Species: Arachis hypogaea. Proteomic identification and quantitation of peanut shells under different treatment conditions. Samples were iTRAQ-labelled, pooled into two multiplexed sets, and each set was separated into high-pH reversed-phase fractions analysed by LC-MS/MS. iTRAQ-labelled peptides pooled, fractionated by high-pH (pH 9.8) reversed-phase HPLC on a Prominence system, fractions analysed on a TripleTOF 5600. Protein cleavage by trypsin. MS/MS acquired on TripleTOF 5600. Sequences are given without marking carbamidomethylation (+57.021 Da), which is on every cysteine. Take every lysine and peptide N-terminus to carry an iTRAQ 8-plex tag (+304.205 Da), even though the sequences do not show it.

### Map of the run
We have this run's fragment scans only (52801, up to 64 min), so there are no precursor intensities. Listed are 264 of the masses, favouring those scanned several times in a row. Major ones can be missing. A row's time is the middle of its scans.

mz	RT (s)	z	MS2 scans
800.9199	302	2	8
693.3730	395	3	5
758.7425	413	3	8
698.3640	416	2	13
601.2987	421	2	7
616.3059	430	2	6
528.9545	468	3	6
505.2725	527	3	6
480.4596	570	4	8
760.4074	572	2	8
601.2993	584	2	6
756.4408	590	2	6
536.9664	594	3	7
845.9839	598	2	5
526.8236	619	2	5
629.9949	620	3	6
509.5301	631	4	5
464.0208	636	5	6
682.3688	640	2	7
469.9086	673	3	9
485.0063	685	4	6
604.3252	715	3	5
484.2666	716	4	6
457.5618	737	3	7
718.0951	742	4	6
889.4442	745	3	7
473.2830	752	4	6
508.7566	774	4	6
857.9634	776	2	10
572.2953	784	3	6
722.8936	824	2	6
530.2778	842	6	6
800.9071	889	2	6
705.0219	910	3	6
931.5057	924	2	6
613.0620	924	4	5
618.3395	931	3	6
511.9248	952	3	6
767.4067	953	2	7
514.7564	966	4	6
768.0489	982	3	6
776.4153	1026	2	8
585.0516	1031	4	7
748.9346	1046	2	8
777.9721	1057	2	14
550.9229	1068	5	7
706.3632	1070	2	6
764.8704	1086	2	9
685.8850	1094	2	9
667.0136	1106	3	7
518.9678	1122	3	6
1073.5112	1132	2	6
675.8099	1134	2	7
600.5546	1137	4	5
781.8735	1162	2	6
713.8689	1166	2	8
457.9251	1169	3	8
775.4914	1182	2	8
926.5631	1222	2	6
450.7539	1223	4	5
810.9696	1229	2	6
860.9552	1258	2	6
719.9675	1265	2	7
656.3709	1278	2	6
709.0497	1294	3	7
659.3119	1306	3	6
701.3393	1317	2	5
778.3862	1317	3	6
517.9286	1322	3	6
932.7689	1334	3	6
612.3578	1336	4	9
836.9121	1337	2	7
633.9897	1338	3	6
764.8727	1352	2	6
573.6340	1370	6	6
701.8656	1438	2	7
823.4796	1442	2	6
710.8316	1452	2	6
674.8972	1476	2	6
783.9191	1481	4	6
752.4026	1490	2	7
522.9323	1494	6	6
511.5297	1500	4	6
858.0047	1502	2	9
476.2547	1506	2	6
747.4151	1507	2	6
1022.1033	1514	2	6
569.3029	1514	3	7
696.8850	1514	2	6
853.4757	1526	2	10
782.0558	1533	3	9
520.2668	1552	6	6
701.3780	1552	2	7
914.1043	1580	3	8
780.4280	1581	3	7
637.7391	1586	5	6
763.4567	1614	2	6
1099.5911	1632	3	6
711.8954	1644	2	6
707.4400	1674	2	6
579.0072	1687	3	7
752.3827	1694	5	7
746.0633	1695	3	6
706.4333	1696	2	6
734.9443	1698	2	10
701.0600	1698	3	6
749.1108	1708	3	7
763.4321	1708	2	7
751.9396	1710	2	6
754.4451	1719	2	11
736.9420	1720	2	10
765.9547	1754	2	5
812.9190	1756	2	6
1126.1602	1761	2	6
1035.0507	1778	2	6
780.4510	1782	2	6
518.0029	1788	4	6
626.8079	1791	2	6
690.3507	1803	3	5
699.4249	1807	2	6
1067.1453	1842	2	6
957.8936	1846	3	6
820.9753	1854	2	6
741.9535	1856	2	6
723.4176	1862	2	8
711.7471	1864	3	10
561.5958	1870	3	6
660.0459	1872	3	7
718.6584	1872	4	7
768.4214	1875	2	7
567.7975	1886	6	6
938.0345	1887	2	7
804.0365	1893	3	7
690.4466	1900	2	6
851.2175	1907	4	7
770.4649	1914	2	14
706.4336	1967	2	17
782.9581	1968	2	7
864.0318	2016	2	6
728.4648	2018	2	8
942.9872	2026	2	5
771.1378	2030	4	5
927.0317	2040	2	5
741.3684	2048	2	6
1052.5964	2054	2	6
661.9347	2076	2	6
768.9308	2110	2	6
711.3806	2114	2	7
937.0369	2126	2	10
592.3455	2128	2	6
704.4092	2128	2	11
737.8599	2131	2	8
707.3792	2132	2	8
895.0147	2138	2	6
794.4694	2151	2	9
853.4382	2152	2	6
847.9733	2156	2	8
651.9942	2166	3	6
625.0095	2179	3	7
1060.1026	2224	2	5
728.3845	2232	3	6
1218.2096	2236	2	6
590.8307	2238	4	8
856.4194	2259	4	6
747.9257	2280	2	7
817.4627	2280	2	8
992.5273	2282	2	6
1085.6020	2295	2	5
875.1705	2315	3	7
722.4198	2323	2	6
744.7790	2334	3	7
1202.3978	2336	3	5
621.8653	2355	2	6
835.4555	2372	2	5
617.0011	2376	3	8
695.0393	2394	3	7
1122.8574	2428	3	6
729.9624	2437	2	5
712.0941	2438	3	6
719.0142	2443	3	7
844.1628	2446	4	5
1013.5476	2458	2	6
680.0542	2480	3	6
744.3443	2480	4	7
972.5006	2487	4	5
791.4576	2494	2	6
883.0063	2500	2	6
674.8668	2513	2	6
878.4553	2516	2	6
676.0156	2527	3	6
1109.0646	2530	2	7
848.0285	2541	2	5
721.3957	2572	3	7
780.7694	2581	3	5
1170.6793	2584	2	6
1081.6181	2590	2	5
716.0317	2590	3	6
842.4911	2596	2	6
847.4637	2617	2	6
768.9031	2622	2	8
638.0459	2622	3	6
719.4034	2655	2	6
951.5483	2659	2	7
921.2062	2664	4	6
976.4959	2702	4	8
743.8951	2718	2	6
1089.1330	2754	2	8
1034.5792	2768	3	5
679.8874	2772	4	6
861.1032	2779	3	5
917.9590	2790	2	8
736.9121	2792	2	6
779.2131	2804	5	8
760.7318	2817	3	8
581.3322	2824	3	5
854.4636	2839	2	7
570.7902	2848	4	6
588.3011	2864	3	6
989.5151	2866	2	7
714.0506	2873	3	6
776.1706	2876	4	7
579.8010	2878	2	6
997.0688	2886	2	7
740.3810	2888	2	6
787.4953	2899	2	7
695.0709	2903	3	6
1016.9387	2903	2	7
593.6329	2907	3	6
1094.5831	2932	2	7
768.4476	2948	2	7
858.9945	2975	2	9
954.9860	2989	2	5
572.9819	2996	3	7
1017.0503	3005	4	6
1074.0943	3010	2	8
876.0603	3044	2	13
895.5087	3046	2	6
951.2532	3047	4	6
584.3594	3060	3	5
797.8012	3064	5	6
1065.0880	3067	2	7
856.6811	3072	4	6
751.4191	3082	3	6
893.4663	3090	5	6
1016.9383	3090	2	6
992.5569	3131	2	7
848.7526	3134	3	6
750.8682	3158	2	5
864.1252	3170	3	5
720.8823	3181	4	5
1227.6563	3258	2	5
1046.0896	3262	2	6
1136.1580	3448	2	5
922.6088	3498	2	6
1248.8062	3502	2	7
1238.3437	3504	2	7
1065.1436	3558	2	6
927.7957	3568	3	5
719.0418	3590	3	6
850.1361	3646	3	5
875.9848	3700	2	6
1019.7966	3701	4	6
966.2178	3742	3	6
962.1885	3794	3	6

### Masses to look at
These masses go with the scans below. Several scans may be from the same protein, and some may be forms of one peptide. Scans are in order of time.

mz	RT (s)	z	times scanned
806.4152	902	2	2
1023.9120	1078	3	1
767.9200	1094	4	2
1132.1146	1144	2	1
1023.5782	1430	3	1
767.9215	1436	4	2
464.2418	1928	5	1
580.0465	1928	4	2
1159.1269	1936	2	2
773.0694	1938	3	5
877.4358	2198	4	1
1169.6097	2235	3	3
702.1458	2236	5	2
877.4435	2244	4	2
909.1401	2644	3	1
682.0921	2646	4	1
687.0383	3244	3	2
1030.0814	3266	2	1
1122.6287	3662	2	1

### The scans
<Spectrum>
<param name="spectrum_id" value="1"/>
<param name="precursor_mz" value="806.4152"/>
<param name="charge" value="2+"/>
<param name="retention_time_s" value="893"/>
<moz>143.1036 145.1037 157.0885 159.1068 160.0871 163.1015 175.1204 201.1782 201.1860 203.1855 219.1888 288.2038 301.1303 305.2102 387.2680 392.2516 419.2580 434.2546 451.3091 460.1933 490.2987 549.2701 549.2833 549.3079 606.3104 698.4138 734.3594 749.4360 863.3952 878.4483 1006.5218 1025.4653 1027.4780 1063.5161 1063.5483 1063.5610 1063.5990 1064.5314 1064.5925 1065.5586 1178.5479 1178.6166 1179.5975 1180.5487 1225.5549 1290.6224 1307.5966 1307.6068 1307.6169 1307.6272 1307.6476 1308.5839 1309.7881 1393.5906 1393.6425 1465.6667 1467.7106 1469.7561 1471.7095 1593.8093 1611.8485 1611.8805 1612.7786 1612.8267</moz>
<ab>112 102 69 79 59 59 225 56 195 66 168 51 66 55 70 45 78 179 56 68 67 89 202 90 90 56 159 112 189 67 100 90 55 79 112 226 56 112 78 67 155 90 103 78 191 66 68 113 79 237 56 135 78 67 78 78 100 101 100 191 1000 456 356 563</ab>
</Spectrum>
Matched peaks:
175.1204	y1
288.2038	y2
387.2680	y3
749.4360	y6
1006.5218	y8
1063.5483	y9
434.2546	b1
549.2833	b2
606.3104	b3
734.3594	b4
863.3952	b5
1225.5549	b8
1307.6068	b9-NH3
305.2102	intact tag
Candidates:
- EDGQEYAQVLR - 0.99
Source protein: Eukaryotic translation initiation factor 4C (Ahy_A06g027631, A0A445CP78)

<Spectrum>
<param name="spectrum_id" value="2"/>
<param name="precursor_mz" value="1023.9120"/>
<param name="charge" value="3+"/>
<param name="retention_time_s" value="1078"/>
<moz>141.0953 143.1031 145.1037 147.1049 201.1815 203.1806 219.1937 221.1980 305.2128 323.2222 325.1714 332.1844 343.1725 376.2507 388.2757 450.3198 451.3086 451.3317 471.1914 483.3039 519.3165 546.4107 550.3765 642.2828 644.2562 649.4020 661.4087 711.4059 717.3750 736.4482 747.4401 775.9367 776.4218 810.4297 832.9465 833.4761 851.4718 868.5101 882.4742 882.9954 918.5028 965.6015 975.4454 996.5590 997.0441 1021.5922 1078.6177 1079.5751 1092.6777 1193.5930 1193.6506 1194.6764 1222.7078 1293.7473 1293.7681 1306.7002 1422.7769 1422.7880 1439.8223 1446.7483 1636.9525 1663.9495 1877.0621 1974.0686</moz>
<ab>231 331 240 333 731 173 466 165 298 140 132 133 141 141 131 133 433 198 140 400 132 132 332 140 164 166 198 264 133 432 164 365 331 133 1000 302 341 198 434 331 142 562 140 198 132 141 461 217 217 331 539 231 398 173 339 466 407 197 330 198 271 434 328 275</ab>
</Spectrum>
Matched peaks:
550.3765	y2
736.4482	y4
851.4718	y5
1021.5922	y7
1078.6177	y8
1193.6506	y9
1306.7002	y10
1222.7078	b5
1293.7681	b6
1422.7880	b7
775.9367	b8++
832.9465	b9++
882.4742	b10++
1877.0621	b11
996.5590	b12++
661.4087	y3-H2O
833.4761	y5-H2O
1974.0686	b12-H2O
305.2128	intact tag
Candidates:
- KLDQEAEQNVIN[Deamidated]GVADGEVK - 0.85
Source protein: Nucleolar protein 56 (Ahy_B05g075329, A0A444Z111)

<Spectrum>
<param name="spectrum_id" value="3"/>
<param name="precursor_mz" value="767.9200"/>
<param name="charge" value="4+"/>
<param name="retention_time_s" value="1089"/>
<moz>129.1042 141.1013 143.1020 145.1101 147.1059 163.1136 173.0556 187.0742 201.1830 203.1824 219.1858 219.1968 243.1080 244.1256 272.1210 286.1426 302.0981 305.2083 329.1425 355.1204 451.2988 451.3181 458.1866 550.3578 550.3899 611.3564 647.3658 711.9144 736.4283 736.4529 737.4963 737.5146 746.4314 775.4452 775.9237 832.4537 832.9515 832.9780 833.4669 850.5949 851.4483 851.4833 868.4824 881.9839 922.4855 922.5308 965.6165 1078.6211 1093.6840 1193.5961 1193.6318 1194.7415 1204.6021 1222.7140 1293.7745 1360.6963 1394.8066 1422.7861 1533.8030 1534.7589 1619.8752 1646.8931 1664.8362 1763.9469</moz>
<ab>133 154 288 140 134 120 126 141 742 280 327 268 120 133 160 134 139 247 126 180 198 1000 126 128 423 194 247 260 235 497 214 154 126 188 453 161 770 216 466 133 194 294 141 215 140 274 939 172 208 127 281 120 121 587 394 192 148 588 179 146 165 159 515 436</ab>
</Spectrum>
Relative to scan 2, this peptide measures about 1.06 Da lighter. Recurring here: scan 2's b6, b7, b8++, b9++, y2, y4, y5 and y8.
Matched peaks:
451.3181	y1
550.3899	y2
736.4529	y4
851.4833	y5
922.5308	y6
1078.6211	y8
1646.8931	y13
737.5146	b1
850.5949	b2
965.6165	b3
1093.6840	b4
1222.7140	b5
1293.7745	b6
1422.7861	b7
711.9144	b7++
775.9237	b8++
832.9515	b9++
1763.9469	b10
833.4669	y5-H2O
1394.8066	a7
173.0556	int. DG
243.1080	int. QN
286.1426	int. VAD
302.0981	int. DGE
458.1866	int. QEAE
Candidates:
- KLDQEAEQNVINGVADGEVK - 0.99
Source protein: Nucleolar protein 56 (Ahy_B05g075329, A0A444Z111)

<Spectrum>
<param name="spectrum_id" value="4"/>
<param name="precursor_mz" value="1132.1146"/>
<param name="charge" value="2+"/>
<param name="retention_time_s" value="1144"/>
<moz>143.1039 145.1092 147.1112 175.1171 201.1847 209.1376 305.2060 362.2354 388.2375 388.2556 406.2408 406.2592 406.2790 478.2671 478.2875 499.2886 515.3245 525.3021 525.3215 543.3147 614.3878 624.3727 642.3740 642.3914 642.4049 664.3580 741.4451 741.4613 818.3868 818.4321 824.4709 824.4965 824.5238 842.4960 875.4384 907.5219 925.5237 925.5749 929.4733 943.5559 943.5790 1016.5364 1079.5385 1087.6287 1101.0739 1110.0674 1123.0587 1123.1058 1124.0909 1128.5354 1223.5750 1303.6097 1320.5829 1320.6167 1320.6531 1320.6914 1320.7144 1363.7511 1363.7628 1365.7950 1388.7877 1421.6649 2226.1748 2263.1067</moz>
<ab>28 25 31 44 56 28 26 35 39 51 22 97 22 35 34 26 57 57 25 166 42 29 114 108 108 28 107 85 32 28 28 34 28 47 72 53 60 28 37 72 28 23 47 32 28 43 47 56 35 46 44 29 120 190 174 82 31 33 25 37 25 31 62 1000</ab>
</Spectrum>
Matched peaks:
175.1171	y1
875.4384	y9
1079.5385	y11
1223.5750	y13
1320.6167	y14
1421.6649	y15
929.4733	y19++
406.2592	b1
543.3147	b2
642.3914	b3
741.4613	b4
842.4960	b5
943.5559	b6
1303.6097	y14-NH3
525.3021	b2-H2O
624.3727	b3-H2O
824.4965	b5-H2O
925.5237	b6-H2O
515.3245	a2
614.3878	a3
1123.1058	precursor-H2O++
Candidates:
- THVVTTPGSGFGPGGEGFVR - 0.99
Source protein: Aminotransferase class I/classII large domain-containing protein (Ahy_A03g011763, A0A445DRP2)

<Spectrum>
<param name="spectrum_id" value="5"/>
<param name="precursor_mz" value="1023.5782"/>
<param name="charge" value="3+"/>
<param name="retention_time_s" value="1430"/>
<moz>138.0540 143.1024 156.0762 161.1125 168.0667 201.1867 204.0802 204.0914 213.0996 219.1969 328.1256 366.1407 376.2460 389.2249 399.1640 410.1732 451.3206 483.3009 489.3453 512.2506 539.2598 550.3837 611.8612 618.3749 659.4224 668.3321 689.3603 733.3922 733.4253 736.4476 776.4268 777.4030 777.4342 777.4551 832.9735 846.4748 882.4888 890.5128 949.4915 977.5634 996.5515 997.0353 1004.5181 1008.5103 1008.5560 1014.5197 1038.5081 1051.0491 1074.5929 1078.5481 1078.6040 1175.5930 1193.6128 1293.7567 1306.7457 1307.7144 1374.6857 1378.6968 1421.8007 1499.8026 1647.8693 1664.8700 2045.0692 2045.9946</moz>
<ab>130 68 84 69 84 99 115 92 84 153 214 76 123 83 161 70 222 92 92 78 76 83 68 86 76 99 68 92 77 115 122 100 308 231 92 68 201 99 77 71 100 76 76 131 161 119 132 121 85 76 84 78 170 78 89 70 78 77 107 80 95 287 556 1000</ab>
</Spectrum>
Same neutral mass as scan 3, at another charge, but 6 min later. Shared peaks include that scan's b6, y1, y2, y4 and y8.
Matched peaks:
451.3206	y1
550.3837	y2
736.4476	y4
1078.6040	y8
611.8612	b5++
1293.7567	b6
882.4888	b10++
1647.8693	b9-NH3
Candidates:
- KLDQEAEQNVINGVADGEVK - 0.90
Source protein: Nucleolar protein 56 (Ahy_B05g075329, A0A444Z111)

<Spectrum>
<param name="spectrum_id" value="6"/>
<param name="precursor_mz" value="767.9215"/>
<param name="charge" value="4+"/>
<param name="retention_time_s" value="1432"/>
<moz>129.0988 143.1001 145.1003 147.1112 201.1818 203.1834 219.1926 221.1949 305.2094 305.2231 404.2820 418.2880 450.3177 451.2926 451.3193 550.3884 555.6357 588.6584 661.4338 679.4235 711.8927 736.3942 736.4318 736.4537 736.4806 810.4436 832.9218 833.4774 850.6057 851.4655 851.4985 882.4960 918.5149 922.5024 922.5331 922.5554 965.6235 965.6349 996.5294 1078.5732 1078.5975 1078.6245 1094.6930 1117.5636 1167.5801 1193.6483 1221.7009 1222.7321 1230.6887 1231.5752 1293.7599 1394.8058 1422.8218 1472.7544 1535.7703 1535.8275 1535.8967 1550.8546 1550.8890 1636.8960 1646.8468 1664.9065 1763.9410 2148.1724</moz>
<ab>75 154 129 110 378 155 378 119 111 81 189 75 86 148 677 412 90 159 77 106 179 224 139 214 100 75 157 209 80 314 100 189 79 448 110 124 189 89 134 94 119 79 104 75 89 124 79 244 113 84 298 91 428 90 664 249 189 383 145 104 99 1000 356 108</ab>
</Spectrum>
Same precursor as scan 3, but 6 min later. Recurring here: scan 3's b5, b6, b10, y1, y2, y4, y5 and y8.
Matched peaks:
451.3193	y1
550.3884	y2
679.4235	y3
736.4537	y4
851.4655	y5
922.5024	y6
1078.5975	y8
850.6057	b2
965.6235	b3
1222.7321	b5
1293.7599	b6
1422.8218	b7
711.8927	b7++
1550.8546	b8
1664.9065	b9
1763.9410	b10
882.4960	b10++
833.4774	y5-H2O
1394.8058	a7
Candidates:
- KLDQEAEQNVINGVADGEVK - 0.99
Source protein: Nucleolar protein 56 (Ahy_B05g075329, A0A444Z111)

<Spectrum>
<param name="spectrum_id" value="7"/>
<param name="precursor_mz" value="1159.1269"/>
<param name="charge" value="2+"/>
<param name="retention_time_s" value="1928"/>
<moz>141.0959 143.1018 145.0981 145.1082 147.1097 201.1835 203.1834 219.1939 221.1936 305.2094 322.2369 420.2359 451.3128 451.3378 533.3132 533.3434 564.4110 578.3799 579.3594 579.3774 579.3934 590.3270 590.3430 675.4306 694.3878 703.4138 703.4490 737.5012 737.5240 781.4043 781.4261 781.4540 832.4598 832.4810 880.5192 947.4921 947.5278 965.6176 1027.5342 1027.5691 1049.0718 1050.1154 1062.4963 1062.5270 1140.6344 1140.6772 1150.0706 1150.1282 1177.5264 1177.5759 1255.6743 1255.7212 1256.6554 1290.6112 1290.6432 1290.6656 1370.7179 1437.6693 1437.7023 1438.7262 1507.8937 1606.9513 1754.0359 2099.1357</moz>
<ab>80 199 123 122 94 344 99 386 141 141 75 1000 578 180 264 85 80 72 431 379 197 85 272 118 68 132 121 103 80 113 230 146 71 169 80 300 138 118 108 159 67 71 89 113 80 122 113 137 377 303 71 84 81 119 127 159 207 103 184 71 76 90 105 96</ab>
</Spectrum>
Matched peaks:
451.3128	y1
579.3774	y3
781.4261	y5
880.5192	y6
1027.5691	y7
1140.6772	y8
1255.6743	y9
1370.7179	y10
420.2359	b1
533.3132	b2
590.3430	b3
832.4810	b5
947.4921	b6
1062.5270	b7
1177.5759	b8
1290.6432	b9
1437.7023	b10
305.2094	intact tag
Candidates:
- DLGIEDDDIFVSDGAK - 0.99
Source protein: Aminotransferase class I/classII large domain-containing protein (Ahy_A03g011763, A0A445DRP2)

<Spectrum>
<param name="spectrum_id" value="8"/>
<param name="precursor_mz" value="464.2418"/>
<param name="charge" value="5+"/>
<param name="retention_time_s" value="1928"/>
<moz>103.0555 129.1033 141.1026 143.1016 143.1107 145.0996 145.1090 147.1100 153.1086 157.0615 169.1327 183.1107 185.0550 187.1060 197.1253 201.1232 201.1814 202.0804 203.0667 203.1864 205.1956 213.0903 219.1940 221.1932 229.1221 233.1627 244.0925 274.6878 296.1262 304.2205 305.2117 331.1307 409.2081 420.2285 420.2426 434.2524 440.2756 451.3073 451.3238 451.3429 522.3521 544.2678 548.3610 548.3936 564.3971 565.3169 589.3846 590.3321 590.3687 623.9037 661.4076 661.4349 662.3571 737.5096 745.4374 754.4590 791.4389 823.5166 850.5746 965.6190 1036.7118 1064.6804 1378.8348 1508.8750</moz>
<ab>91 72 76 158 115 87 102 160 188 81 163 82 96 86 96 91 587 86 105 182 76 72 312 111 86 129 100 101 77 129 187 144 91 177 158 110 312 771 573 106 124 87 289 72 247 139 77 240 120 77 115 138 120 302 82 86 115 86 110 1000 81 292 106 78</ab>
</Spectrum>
Matched peaks:
451.3238	y1
522.3521	y2
420.2426	b1
305.2117	intact tag
Candidates:
- DLGIEDDDIFVSDGAK - 0.60
Source protein: Aminotransferase class I/classII large domain-containing protein (Ahy_A03g011763, A0A445DRP2), if the peptide is right

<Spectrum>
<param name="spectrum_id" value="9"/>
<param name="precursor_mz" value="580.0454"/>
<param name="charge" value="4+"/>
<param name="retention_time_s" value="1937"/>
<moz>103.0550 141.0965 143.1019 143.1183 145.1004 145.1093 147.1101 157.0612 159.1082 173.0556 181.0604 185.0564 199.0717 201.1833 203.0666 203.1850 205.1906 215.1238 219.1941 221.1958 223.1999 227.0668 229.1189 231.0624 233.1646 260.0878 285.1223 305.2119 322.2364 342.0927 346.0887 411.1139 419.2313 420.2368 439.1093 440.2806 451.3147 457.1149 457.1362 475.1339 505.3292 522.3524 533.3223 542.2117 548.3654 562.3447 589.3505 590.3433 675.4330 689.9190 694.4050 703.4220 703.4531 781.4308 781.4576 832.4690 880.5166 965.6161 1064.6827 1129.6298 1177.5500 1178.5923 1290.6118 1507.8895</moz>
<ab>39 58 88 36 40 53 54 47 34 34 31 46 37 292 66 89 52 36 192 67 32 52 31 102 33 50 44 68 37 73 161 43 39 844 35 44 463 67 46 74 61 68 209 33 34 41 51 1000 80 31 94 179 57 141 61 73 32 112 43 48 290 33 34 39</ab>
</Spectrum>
The same neutral mass as scan 7, at another charge and at about the same time. Recurring here: that scan's b1, b2, b3, b5, b8, y1 and y5.
Matched peaks:
451.3147	y1
522.3524	y2
694.4050	y4
781.4308	y5
420.2368	b1
533.3223	b2
590.3433	b3
703.4220	b4
832.4690	b5
1177.5500	b8
505.3292	a2
562.3447	a3
675.4330	a4
173.0556	int. DG
185.0564	int. SD-H2O
203.0666	int. SD
229.1189	int. DI
231.0624	int. DD
260.0878	int. SDG
346.0887	int. DDD
305.2119	intact tag
Candidates:
- DLGIEDDDIFVSDGAK - 0.99
Source protein: Aminotransferase class I/classII large domain-containing protein (Ahy_A03g011763, A0A445DRP2)

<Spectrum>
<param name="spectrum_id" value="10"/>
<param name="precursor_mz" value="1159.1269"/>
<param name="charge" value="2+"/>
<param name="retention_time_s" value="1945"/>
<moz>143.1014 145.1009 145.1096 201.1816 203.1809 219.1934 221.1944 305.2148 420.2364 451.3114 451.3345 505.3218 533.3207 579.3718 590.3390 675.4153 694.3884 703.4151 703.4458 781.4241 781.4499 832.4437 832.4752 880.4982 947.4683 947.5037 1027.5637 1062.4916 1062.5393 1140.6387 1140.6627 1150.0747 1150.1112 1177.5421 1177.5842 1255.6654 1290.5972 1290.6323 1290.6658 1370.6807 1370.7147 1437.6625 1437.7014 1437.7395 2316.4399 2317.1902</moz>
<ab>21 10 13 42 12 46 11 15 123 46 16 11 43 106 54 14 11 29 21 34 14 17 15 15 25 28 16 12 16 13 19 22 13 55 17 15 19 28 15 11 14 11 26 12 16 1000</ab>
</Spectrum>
Same precursor as scan 7 and at about the same time. Shared peaks include scan 7's b10, y1, y3, y5, y7, y8, y9 and y10.
Matched peaks:
451.3114	y1
579.3718	y3
694.3884	y4
781.4241	y5
880.4982	y6
1027.5637	y7
1140.6627	y8
1255.6654	y9
1370.7147	y10
420.2364	b1
533.3207	b2
590.3390	b3
703.4151	b4
832.4752	b5
947.5037	b6
1062.5393	b7
1177.5421	b8
1290.6323	b9
1437.7014	b10
505.3218	a2
1150.1112	precursor-H2O++
2317.1902	precursor
Candidates:
- DLGIEDDDIFVSDGAK - 0.99
Source protein: Aminotransferase class I/classII large domain-containing protein (Ahy_A03g011763, A0A445DRP2)

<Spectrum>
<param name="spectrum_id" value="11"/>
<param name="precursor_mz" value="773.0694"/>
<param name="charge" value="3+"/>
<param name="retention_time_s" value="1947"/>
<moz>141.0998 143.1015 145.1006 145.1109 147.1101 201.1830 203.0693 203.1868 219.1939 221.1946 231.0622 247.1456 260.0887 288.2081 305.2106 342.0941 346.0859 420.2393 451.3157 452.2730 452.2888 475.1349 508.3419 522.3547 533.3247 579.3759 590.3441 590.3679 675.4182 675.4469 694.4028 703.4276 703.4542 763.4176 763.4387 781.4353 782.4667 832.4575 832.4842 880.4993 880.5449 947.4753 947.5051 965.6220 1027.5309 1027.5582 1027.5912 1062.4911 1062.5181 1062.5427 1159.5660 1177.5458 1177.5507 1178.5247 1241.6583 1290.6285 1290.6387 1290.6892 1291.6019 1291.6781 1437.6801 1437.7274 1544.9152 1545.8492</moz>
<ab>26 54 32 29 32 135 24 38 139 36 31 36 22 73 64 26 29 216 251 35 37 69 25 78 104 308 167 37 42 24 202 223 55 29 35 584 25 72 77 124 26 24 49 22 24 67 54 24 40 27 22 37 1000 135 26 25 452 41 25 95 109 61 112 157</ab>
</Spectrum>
Same neutral mass as scan 9, at another charge and at about the same time. Shared peaks include that scan's b3, b4, b5, b8, y1, y2, y4 and y5.
Matched peaks:
451.3157	y1
522.3547	y2
579.3759	y3
694.4028	y4
781.4353	y5
880.4993	y6
1027.5582	y7
420.2393	b1
533.3247	b2
590.3441	b3
703.4276	b4
832.4842	b5
947.5051	b6
1062.5181	b7
1177.5507	b8
1290.6387	b9
1437.7274	b10
763.4176	y5-H2O
231.0622	int. DD
247.1456	int. FV
260.0887	int. SDG
346.0859	int. DDD
305.2106	intact tag
Candidates:
- DLGIEDDDIFVSDGAK - 0.99
Source protein: Aminotransferase class I/classII large domain-containing protein (Ahy_A03g011763, A0A445DRP2)

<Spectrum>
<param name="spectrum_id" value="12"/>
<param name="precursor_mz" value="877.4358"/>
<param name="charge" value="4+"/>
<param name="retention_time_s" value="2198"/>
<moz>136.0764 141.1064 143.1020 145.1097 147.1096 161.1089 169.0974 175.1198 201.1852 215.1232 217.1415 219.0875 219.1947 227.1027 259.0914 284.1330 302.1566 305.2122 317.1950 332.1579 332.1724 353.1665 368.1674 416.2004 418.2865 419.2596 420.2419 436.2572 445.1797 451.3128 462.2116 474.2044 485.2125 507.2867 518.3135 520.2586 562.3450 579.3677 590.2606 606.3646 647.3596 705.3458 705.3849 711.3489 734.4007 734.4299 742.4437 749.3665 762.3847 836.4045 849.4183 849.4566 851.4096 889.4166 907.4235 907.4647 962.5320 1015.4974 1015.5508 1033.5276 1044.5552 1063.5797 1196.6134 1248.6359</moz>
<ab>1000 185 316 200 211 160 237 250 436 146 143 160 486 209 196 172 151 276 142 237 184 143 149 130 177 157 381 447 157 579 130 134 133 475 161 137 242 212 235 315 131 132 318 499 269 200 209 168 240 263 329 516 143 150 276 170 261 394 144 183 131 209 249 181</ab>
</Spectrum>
Matched peaks:
451.3128	y1
579.3677	y2
742.4437	y3
962.5320	y5
1063.5797	y6
1248.6359	y8
436.2572	b1
507.2867	b2
606.3646	b3
734.4299	b4
849.4566	b5
1033.5276	b7
1196.6134	b8
562.3450	y2-NH3
302.1566	int. IMG
136.0764	immonium Y
305.2122	intact tag
Candidates:
- MAVQDPSYPAYVDSSVIMGQTGYYQK - 0.99
Source protein: Aminotransferase class I/classII large domain-containing protein (Ahy_A03g011763, A0A445DRP2)

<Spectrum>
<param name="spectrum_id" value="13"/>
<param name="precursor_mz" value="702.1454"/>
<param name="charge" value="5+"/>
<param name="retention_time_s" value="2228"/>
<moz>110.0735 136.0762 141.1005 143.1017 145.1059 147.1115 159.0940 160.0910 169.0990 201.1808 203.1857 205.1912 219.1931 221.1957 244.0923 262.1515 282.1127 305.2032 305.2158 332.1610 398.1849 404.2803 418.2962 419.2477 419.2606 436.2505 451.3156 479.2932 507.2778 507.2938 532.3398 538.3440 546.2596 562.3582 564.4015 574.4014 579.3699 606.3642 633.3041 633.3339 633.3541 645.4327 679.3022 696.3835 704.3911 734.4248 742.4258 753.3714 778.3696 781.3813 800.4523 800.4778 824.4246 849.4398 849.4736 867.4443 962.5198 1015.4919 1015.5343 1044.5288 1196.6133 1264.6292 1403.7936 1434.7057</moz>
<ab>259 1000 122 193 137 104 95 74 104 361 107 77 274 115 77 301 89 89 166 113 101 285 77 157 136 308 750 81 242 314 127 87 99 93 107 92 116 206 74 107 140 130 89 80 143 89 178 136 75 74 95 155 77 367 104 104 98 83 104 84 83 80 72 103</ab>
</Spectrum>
The same neutral mass as scan 12, at another charge. Recurring here: that scan's b2, b3, b4, b5, b8, y1, y2 and y5.
Matched peaks:
451.3156	y1
579.3699	y2
742.4258	y3
962.5198	y5
436.2505	b1
507.2938	b2
606.3642	b3
734.4248	b4
849.4398	b5
1196.6133	b8
562.3582	y2-NH3
1015.5343	b7-H2O
479.2932	a2
332.1610	int. YPA
679.3022	int. PSYPAY
136.0762	immonium Y
Candidates:
- MAVQDPSYPAYVDSSVIMGQTGYYQK - 0.90
Source protein: Aminotransferase class I/classII large domain-containing protein (Ahy_A03g011763, A0A445DRP2)

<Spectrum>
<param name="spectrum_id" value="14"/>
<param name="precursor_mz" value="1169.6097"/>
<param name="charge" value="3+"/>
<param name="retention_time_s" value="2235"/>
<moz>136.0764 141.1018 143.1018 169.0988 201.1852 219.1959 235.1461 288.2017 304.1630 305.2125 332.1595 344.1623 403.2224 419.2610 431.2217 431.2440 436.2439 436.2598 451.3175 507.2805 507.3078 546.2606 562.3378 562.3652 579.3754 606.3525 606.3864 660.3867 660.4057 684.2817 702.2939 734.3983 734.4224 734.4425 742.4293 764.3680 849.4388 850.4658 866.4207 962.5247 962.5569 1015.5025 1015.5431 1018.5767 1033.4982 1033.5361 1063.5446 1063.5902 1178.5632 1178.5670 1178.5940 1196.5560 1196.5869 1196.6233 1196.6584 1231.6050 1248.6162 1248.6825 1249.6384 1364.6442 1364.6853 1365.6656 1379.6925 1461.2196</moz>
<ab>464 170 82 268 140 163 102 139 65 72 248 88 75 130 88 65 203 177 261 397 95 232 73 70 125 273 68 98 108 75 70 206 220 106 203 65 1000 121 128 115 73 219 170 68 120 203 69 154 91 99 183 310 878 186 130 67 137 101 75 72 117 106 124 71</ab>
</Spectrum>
Same neutral mass as scan 12, in a different charge state. Shared peaks include that scan's b5, b7, b8, y1, y2, y3, y5 and y6.
Matched peaks:
451.3175	y1
579.3754	y2
742.4293	y3
962.5247	y5
1063.5902	y6
1379.6925	y9
436.2598	b1
507.2805	b2
606.3525	b3
734.4224	b4
849.4388	b5
1033.5361	b7
1196.5869	b8
1364.6853	b10
1231.6050	y8-NH3
1063.5446	y16-NH3++
1015.5025	b7-H2O
1178.5940	b8-H2O
141.1018	int. PA-CO
169.0988	int. PA
332.1595	int. YPA
136.0764	immonium Y
305.2125	intact tag
Candidates:
- MAVQDPSYPAYVDSSVIMGQTGYYQK - 0.99
Source protein: Aminotransferase class I/classII large domain-containing protein (Ahy_A03g011763, A0A445DRP2)

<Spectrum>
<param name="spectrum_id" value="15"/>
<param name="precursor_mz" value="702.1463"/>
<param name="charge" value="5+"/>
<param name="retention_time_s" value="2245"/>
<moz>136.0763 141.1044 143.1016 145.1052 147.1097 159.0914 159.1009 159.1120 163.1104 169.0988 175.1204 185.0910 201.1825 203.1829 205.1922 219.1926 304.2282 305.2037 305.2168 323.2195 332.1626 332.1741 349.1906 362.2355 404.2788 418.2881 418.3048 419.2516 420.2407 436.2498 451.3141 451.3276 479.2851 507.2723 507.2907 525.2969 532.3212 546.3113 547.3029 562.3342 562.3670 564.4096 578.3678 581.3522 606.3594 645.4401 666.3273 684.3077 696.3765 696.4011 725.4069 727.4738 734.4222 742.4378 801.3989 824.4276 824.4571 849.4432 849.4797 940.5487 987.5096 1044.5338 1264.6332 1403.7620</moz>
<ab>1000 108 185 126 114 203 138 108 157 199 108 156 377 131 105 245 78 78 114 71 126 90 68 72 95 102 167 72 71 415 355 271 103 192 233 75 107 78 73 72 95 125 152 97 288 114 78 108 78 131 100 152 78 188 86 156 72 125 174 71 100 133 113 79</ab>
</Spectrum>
Same precursor as scan 13 and at about the same time. Shared peaks include scan 13's b1, b2, b3, b4, b5, y1 and y3.
Matched peaks:
451.3141	y1
742.4378	y3
436.2498	b1
507.2907	b2
606.3594	b3
734.4222	b4
849.4432	b5
725.4069	y3-NH3
578.3678	a3
332.1626	int. YPA
136.0763	immonium Y
Candidates:
- MAVQDPSYPAYVDSSVIMGQTGYYQK - 0.90
Source protein: Aminotransferase class I/classII large domain-containing protein (Ahy_A03g011763, A0A445DRP2)

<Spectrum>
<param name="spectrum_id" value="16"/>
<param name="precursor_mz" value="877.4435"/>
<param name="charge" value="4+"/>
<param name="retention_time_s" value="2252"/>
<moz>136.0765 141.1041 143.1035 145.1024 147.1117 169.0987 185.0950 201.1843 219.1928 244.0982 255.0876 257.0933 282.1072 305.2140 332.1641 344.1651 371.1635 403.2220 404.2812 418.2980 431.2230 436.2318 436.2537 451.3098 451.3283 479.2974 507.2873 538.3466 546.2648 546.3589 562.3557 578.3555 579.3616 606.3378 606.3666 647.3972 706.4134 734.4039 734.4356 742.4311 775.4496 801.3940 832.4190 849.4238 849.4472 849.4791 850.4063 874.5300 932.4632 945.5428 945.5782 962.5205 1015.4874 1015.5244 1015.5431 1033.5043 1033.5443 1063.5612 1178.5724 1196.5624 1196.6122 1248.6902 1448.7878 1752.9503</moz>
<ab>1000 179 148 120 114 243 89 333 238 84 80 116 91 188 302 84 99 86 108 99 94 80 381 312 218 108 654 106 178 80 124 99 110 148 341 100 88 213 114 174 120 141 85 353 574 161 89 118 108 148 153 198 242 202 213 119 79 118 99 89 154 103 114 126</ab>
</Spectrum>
The same precursor as scan 12. Shared peaks include scan 12's b3, b5, b7, b8, y1, y3, y5 and y6.
Matched peaks:
451.3098	y1
742.4311	y3
962.5205	y5
1063.5612	y6
436.2537	b1
507.2873	b2
606.3666	b3
734.4039	b4
849.4472	b5
1033.5443	b7
1196.6122	b8
562.3557	y2-NH3
932.4632	y14-NH3++
832.4190	b5-NH3
1015.5244	b7-H2O
1178.5724	b8-H2O
479.2974	a2
578.3555	a3
136.0765	immonium Y
305.2140	intact tag
Candidates:
- MAVQDPSYPAYVDSSVIMGQTGYYQK - 0.90
Source protein: Aminotransferase class I/classII large domain-containing protein (Ahy_A03g011763, A0A445DRP2)

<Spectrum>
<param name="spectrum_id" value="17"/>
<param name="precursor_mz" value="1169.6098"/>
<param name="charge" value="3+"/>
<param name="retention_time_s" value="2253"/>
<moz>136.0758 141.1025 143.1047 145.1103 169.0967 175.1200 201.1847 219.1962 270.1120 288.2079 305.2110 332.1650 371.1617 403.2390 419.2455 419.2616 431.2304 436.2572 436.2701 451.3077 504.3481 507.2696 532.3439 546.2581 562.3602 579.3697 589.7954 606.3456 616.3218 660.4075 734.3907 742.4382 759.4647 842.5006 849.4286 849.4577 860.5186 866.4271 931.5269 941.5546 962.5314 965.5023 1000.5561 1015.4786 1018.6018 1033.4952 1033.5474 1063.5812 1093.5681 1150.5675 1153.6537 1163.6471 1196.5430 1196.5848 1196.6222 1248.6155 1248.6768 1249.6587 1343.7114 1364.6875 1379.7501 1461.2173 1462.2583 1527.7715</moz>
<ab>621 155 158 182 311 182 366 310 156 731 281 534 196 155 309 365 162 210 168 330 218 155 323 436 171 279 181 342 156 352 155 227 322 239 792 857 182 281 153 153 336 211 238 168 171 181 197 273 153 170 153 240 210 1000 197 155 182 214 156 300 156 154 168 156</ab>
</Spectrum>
The same precursor as scan 14 and at about the same time. Recurring here: scan 14's b5, b7, b8, b10, y2, y3, y5 and y6.
Matched peaks:
579.3697	y2
742.4382	y3
962.5314	y5
1063.5812	y6
1248.6768	y8
436.2572	b1
849.4577	b5
1033.5474	b7
1196.5848	b8
1364.6875	b10
1527.7715	b11
562.3602	y2-NH3
616.3218	y8-NH3++
332.1650	int. YPA
431.2304	int. PAYV
546.2581	int. PAYVD
136.0758	immonium Y
Candidates:
- MAVQDPSYPAYVDSSVIMGQTGYYQK - 0.90
Source protein: Aminotransferase class I/classII large domain-containing protein (Ahy_A03g011763, A0A445DRP2)

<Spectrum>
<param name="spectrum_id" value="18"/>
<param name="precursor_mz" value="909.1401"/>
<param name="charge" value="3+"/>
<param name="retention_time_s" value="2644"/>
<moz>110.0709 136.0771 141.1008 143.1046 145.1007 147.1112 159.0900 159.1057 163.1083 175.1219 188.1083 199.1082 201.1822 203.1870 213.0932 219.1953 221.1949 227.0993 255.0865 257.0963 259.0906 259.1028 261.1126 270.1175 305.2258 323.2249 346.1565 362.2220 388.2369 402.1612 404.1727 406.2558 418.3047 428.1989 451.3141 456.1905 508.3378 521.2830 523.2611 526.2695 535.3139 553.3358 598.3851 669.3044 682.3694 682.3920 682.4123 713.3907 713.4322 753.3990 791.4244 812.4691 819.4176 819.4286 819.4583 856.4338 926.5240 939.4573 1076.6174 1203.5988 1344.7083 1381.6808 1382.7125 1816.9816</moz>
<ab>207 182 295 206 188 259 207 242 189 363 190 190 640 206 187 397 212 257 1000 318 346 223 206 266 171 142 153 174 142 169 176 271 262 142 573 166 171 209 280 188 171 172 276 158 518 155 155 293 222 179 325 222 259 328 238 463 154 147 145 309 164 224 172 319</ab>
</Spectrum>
Matched peaks:
451.3141	y1
598.3851	y2
812.4691	y4
926.5240	y5
1381.6808	y9
406.2558	b1
553.3358	b2
682.3694	b3
819.4286	b4
523.2611	b6++
1344.7083	b8
535.3139	b2-H2O
110.0709	immonium H
159.0900	immonium W
Candidates:
- TFEHPEWLPDGWNVDFK - 0.99
Source protein: MBD domain-containing protein (Ahy_A05g024608, A0A445D642)

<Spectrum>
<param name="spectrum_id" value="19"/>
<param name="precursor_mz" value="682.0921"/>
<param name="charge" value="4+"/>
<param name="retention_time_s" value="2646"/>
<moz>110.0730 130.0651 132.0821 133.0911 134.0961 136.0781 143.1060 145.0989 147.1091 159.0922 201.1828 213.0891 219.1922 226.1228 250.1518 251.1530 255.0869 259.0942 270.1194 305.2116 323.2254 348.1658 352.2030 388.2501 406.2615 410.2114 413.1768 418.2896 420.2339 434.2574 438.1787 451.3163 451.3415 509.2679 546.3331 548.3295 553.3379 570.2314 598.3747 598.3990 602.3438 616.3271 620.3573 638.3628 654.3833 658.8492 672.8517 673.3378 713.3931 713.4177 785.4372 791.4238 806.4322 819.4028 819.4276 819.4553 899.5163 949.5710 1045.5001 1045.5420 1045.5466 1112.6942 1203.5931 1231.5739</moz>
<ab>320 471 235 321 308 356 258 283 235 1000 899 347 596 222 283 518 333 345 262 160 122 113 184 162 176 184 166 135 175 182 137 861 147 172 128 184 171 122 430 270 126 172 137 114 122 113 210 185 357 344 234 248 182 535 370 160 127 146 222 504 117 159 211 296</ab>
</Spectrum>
Same neutral mass as scan 18, in a different charge state and at about the same time. The peaks in common include scan 18's b1, b2, b4, y1 and y2.
Matched peaks:
451.3163	y1
598.3747	y2
713.4177	y3
406.2615	b1
553.3379	b2
819.4276	b4
410.2114	b4++
1045.5420	b6
672.8517	b8++
654.3833	a3
570.2314	int. PDGWN
110.0730	immonium H
159.0922	immonium W
305.2116	intact tag
Candidates:
- TFEHPEWLPDGWNVDFK - 0.99
Source protein: MBD domain-containing protein (Ahy_A05g024608, A0A445D642)

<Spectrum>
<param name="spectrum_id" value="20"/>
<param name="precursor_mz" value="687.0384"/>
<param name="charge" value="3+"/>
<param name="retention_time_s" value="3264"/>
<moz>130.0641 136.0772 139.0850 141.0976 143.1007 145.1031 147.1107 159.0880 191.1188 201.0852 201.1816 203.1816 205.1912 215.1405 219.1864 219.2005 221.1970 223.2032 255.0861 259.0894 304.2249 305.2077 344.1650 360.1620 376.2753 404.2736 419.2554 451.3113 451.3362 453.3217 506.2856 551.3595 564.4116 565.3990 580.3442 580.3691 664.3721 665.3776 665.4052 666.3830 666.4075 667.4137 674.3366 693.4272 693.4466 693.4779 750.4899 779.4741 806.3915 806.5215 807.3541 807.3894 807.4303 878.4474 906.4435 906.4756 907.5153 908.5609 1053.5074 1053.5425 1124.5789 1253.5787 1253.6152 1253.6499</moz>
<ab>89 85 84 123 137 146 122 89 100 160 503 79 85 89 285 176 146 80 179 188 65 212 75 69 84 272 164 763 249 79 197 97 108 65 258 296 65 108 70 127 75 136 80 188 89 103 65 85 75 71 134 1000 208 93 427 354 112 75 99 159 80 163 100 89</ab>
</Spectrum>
Matched peaks:
451.3113	y1
580.3691	y2
693.4466	y3
806.5215	y4
419.2554	b1
506.2856	b2
807.3894	b4
906.4756	b5
1053.5425	b6
1124.5789	b7
1253.6152	b8
664.3721	a3
Candidates:
- NSWDVFAEILEK - 0.99
Source protein: Aminotransferase class I/classII large domain-containing protein (Ahy_A03g011763, A0A445DRP2)

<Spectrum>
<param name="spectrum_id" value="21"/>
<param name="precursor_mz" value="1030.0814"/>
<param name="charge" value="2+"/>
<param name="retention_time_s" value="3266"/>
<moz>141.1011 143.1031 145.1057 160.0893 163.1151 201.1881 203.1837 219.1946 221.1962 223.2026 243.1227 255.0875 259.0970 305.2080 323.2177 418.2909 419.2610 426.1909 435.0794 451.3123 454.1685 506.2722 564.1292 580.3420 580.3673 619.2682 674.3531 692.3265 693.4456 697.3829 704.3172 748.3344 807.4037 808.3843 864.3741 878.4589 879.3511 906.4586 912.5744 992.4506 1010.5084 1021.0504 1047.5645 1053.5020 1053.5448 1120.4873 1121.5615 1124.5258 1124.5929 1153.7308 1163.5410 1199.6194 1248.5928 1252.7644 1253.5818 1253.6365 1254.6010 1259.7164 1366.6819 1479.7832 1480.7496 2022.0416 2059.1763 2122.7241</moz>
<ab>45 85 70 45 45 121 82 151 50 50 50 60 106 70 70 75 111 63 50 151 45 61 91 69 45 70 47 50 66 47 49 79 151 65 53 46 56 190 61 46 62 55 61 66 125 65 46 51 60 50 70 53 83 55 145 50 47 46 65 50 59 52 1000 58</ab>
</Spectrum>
The same neutral mass as scan 20, at another charge and at about the same time. The peaks in common include that scan's b4, b5, b6, b7, b8, y1, y2 and y3.
Matched peaks:
451.3123	y1
580.3673	y2
693.4456	y3
1252.7644	y8
419.2610	b1
807.4037	b4
906.4586	b5
1053.5448	b6
1124.5929	b7
1253.6365	b8
1366.6819	b9
1479.7832	b10
674.3531	b3-H2O
1021.0504	precursor-H2O++
Candidates:
- NSWDVFAEILEK - 0.99
Source protein: Aminotransferase class I/classII large domain-containing protein (Ahy_A03g011763, A0A445DRP2)

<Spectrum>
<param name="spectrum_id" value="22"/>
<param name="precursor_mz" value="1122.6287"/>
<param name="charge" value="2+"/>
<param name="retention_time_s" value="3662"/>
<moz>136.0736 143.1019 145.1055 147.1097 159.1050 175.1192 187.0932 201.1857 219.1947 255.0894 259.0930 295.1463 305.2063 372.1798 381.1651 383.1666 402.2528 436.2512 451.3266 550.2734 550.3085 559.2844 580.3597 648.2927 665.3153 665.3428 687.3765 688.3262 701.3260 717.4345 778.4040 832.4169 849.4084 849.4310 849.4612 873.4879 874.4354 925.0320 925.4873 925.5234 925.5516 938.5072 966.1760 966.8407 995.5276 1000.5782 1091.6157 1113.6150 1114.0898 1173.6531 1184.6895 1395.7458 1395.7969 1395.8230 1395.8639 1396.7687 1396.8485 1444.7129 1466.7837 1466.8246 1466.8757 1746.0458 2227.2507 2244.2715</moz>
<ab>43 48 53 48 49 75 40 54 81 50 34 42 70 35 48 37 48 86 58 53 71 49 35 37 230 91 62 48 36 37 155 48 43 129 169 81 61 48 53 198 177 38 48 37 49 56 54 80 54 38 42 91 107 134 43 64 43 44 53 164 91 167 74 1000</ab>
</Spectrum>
Matched peaks:
175.1192	y1
402.2528	y4
687.3765	y7
1000.5782	y10
1184.6895	y12
1395.7969	y14
1466.8246	y15
436.2512	b1
665.3153	b3
778.4040	b4
849.4310	b5
648.2927	b3-NH3
832.4169	b5-NH3
1113.6150	precursor-H2O++
1114.0898	precursor-NH3++
Candidates:
- MNDIAPNLASLIGEVVGAR - 0.99
Source protein: Nucleolar protein 56 (Ahy_B05g075329, A0A444Z111)

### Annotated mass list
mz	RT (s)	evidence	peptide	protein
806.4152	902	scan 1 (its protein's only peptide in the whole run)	EDGQEYAQVLR	Eukaryotic translation initiation factor 4C (A0A445CP78) (rests on one peptide)
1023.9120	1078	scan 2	KLDQEAEQNVIN[Deamidated]GVADGEVK	Nucleolar protein 56 (A0A444Z111)
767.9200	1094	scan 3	KLDQEAEQNVINGVADGEVK	Nucleolar protein 56 (A0A444Z111)
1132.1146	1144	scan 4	THVVTTPGSGFGPGGEGFVR	Aminotransferase class I/classII large domain-containing protein (A0A445DRP2)
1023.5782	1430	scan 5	KLDQEAEQNVINGVADGEVK	Nucleolar protein 56 (A0A444Z111)
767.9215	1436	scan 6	KLDQEAEQNVINGVADGEVK	Nucleolar protein 56 (A0A444Z111)
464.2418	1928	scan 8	DLGIEDDDIFVSDGAK (uncertain)	Aminotransferase class I/classII large domain-containing protein (A0A445DRP2), if the peptide is right
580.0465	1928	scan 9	DLGIEDDDIFVSDGAK	Aminotransferase class I/classII large domain-containing protein (A0A445DRP2)
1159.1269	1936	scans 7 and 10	DLGIEDDDIFVSDGAK	Aminotransferase class I/classII large domain-containing protein (A0A445DRP2)
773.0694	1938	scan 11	DLGIEDDDIFVSDGAK	Aminotransferase class I/classII large domain-containing protein (A0A445DRP2)
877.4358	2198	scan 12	MAVQDPSYPAYVDSSVIMGQTGYYQK	Aminotransferase class I/classII large domain-containing protein (A0A445DRP2)
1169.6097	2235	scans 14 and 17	MAVQDPSYPAYVDSSVIMGQTGYYQK	Aminotransferase class I/classII large domain-containing protein (A0A445DRP2)
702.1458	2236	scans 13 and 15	MAVQDPSYPAYVDSSVIMGQTGYYQK	Aminotransferase class I/classII large domain-containing protein (A0A445DRP2)
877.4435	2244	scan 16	MAVQDPSYPAYVDSSVIMGQTGYYQK	Aminotransferase class I/classII large domain-containing protein (A0A445DRP2)
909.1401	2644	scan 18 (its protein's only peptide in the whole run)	TFEHPEWLPDGWNVDFK	MBD domain-containing protein (A0A445D642) (rests on one peptide)
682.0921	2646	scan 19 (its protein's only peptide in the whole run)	TFEHPEWLPDGWNVDFK	MBD domain-containing protein (A0A445D642) (rests on one peptide)
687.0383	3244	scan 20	NSWDVFAEILEK	Aminotransferase class I/classII large domain-containing protein (A0A445DRP2)
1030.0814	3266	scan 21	NSWDVFAEILEK	Aminotransferase class I/classII large domain-containing protein (A0A445DRP2)
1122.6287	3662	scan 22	MNDIAPNLASLIGEVVGAR	Nucleolar protein 56 (A0A444Z111)

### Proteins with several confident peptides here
- Scans 2, 3, 5, 6 and 22: 2 peptides of Nucleolar protein 56 (Ahy_B05g075329, A0A444Z111). These scans cover residues 310-328 and 563-582 of its 611 residues.
- Scans 4, 7, 9, 10, 11, 12, 13, 14, 15, 16, 17, 20 and 21: 4 peptides of Aminotransferase class I/classII large domain-containing protein (Ahy_A03g011763, A0A445DRP2). These scans cover residues 148-163, 179-204 and 407-438 of its 460 residues. Scan 8 may belong here too.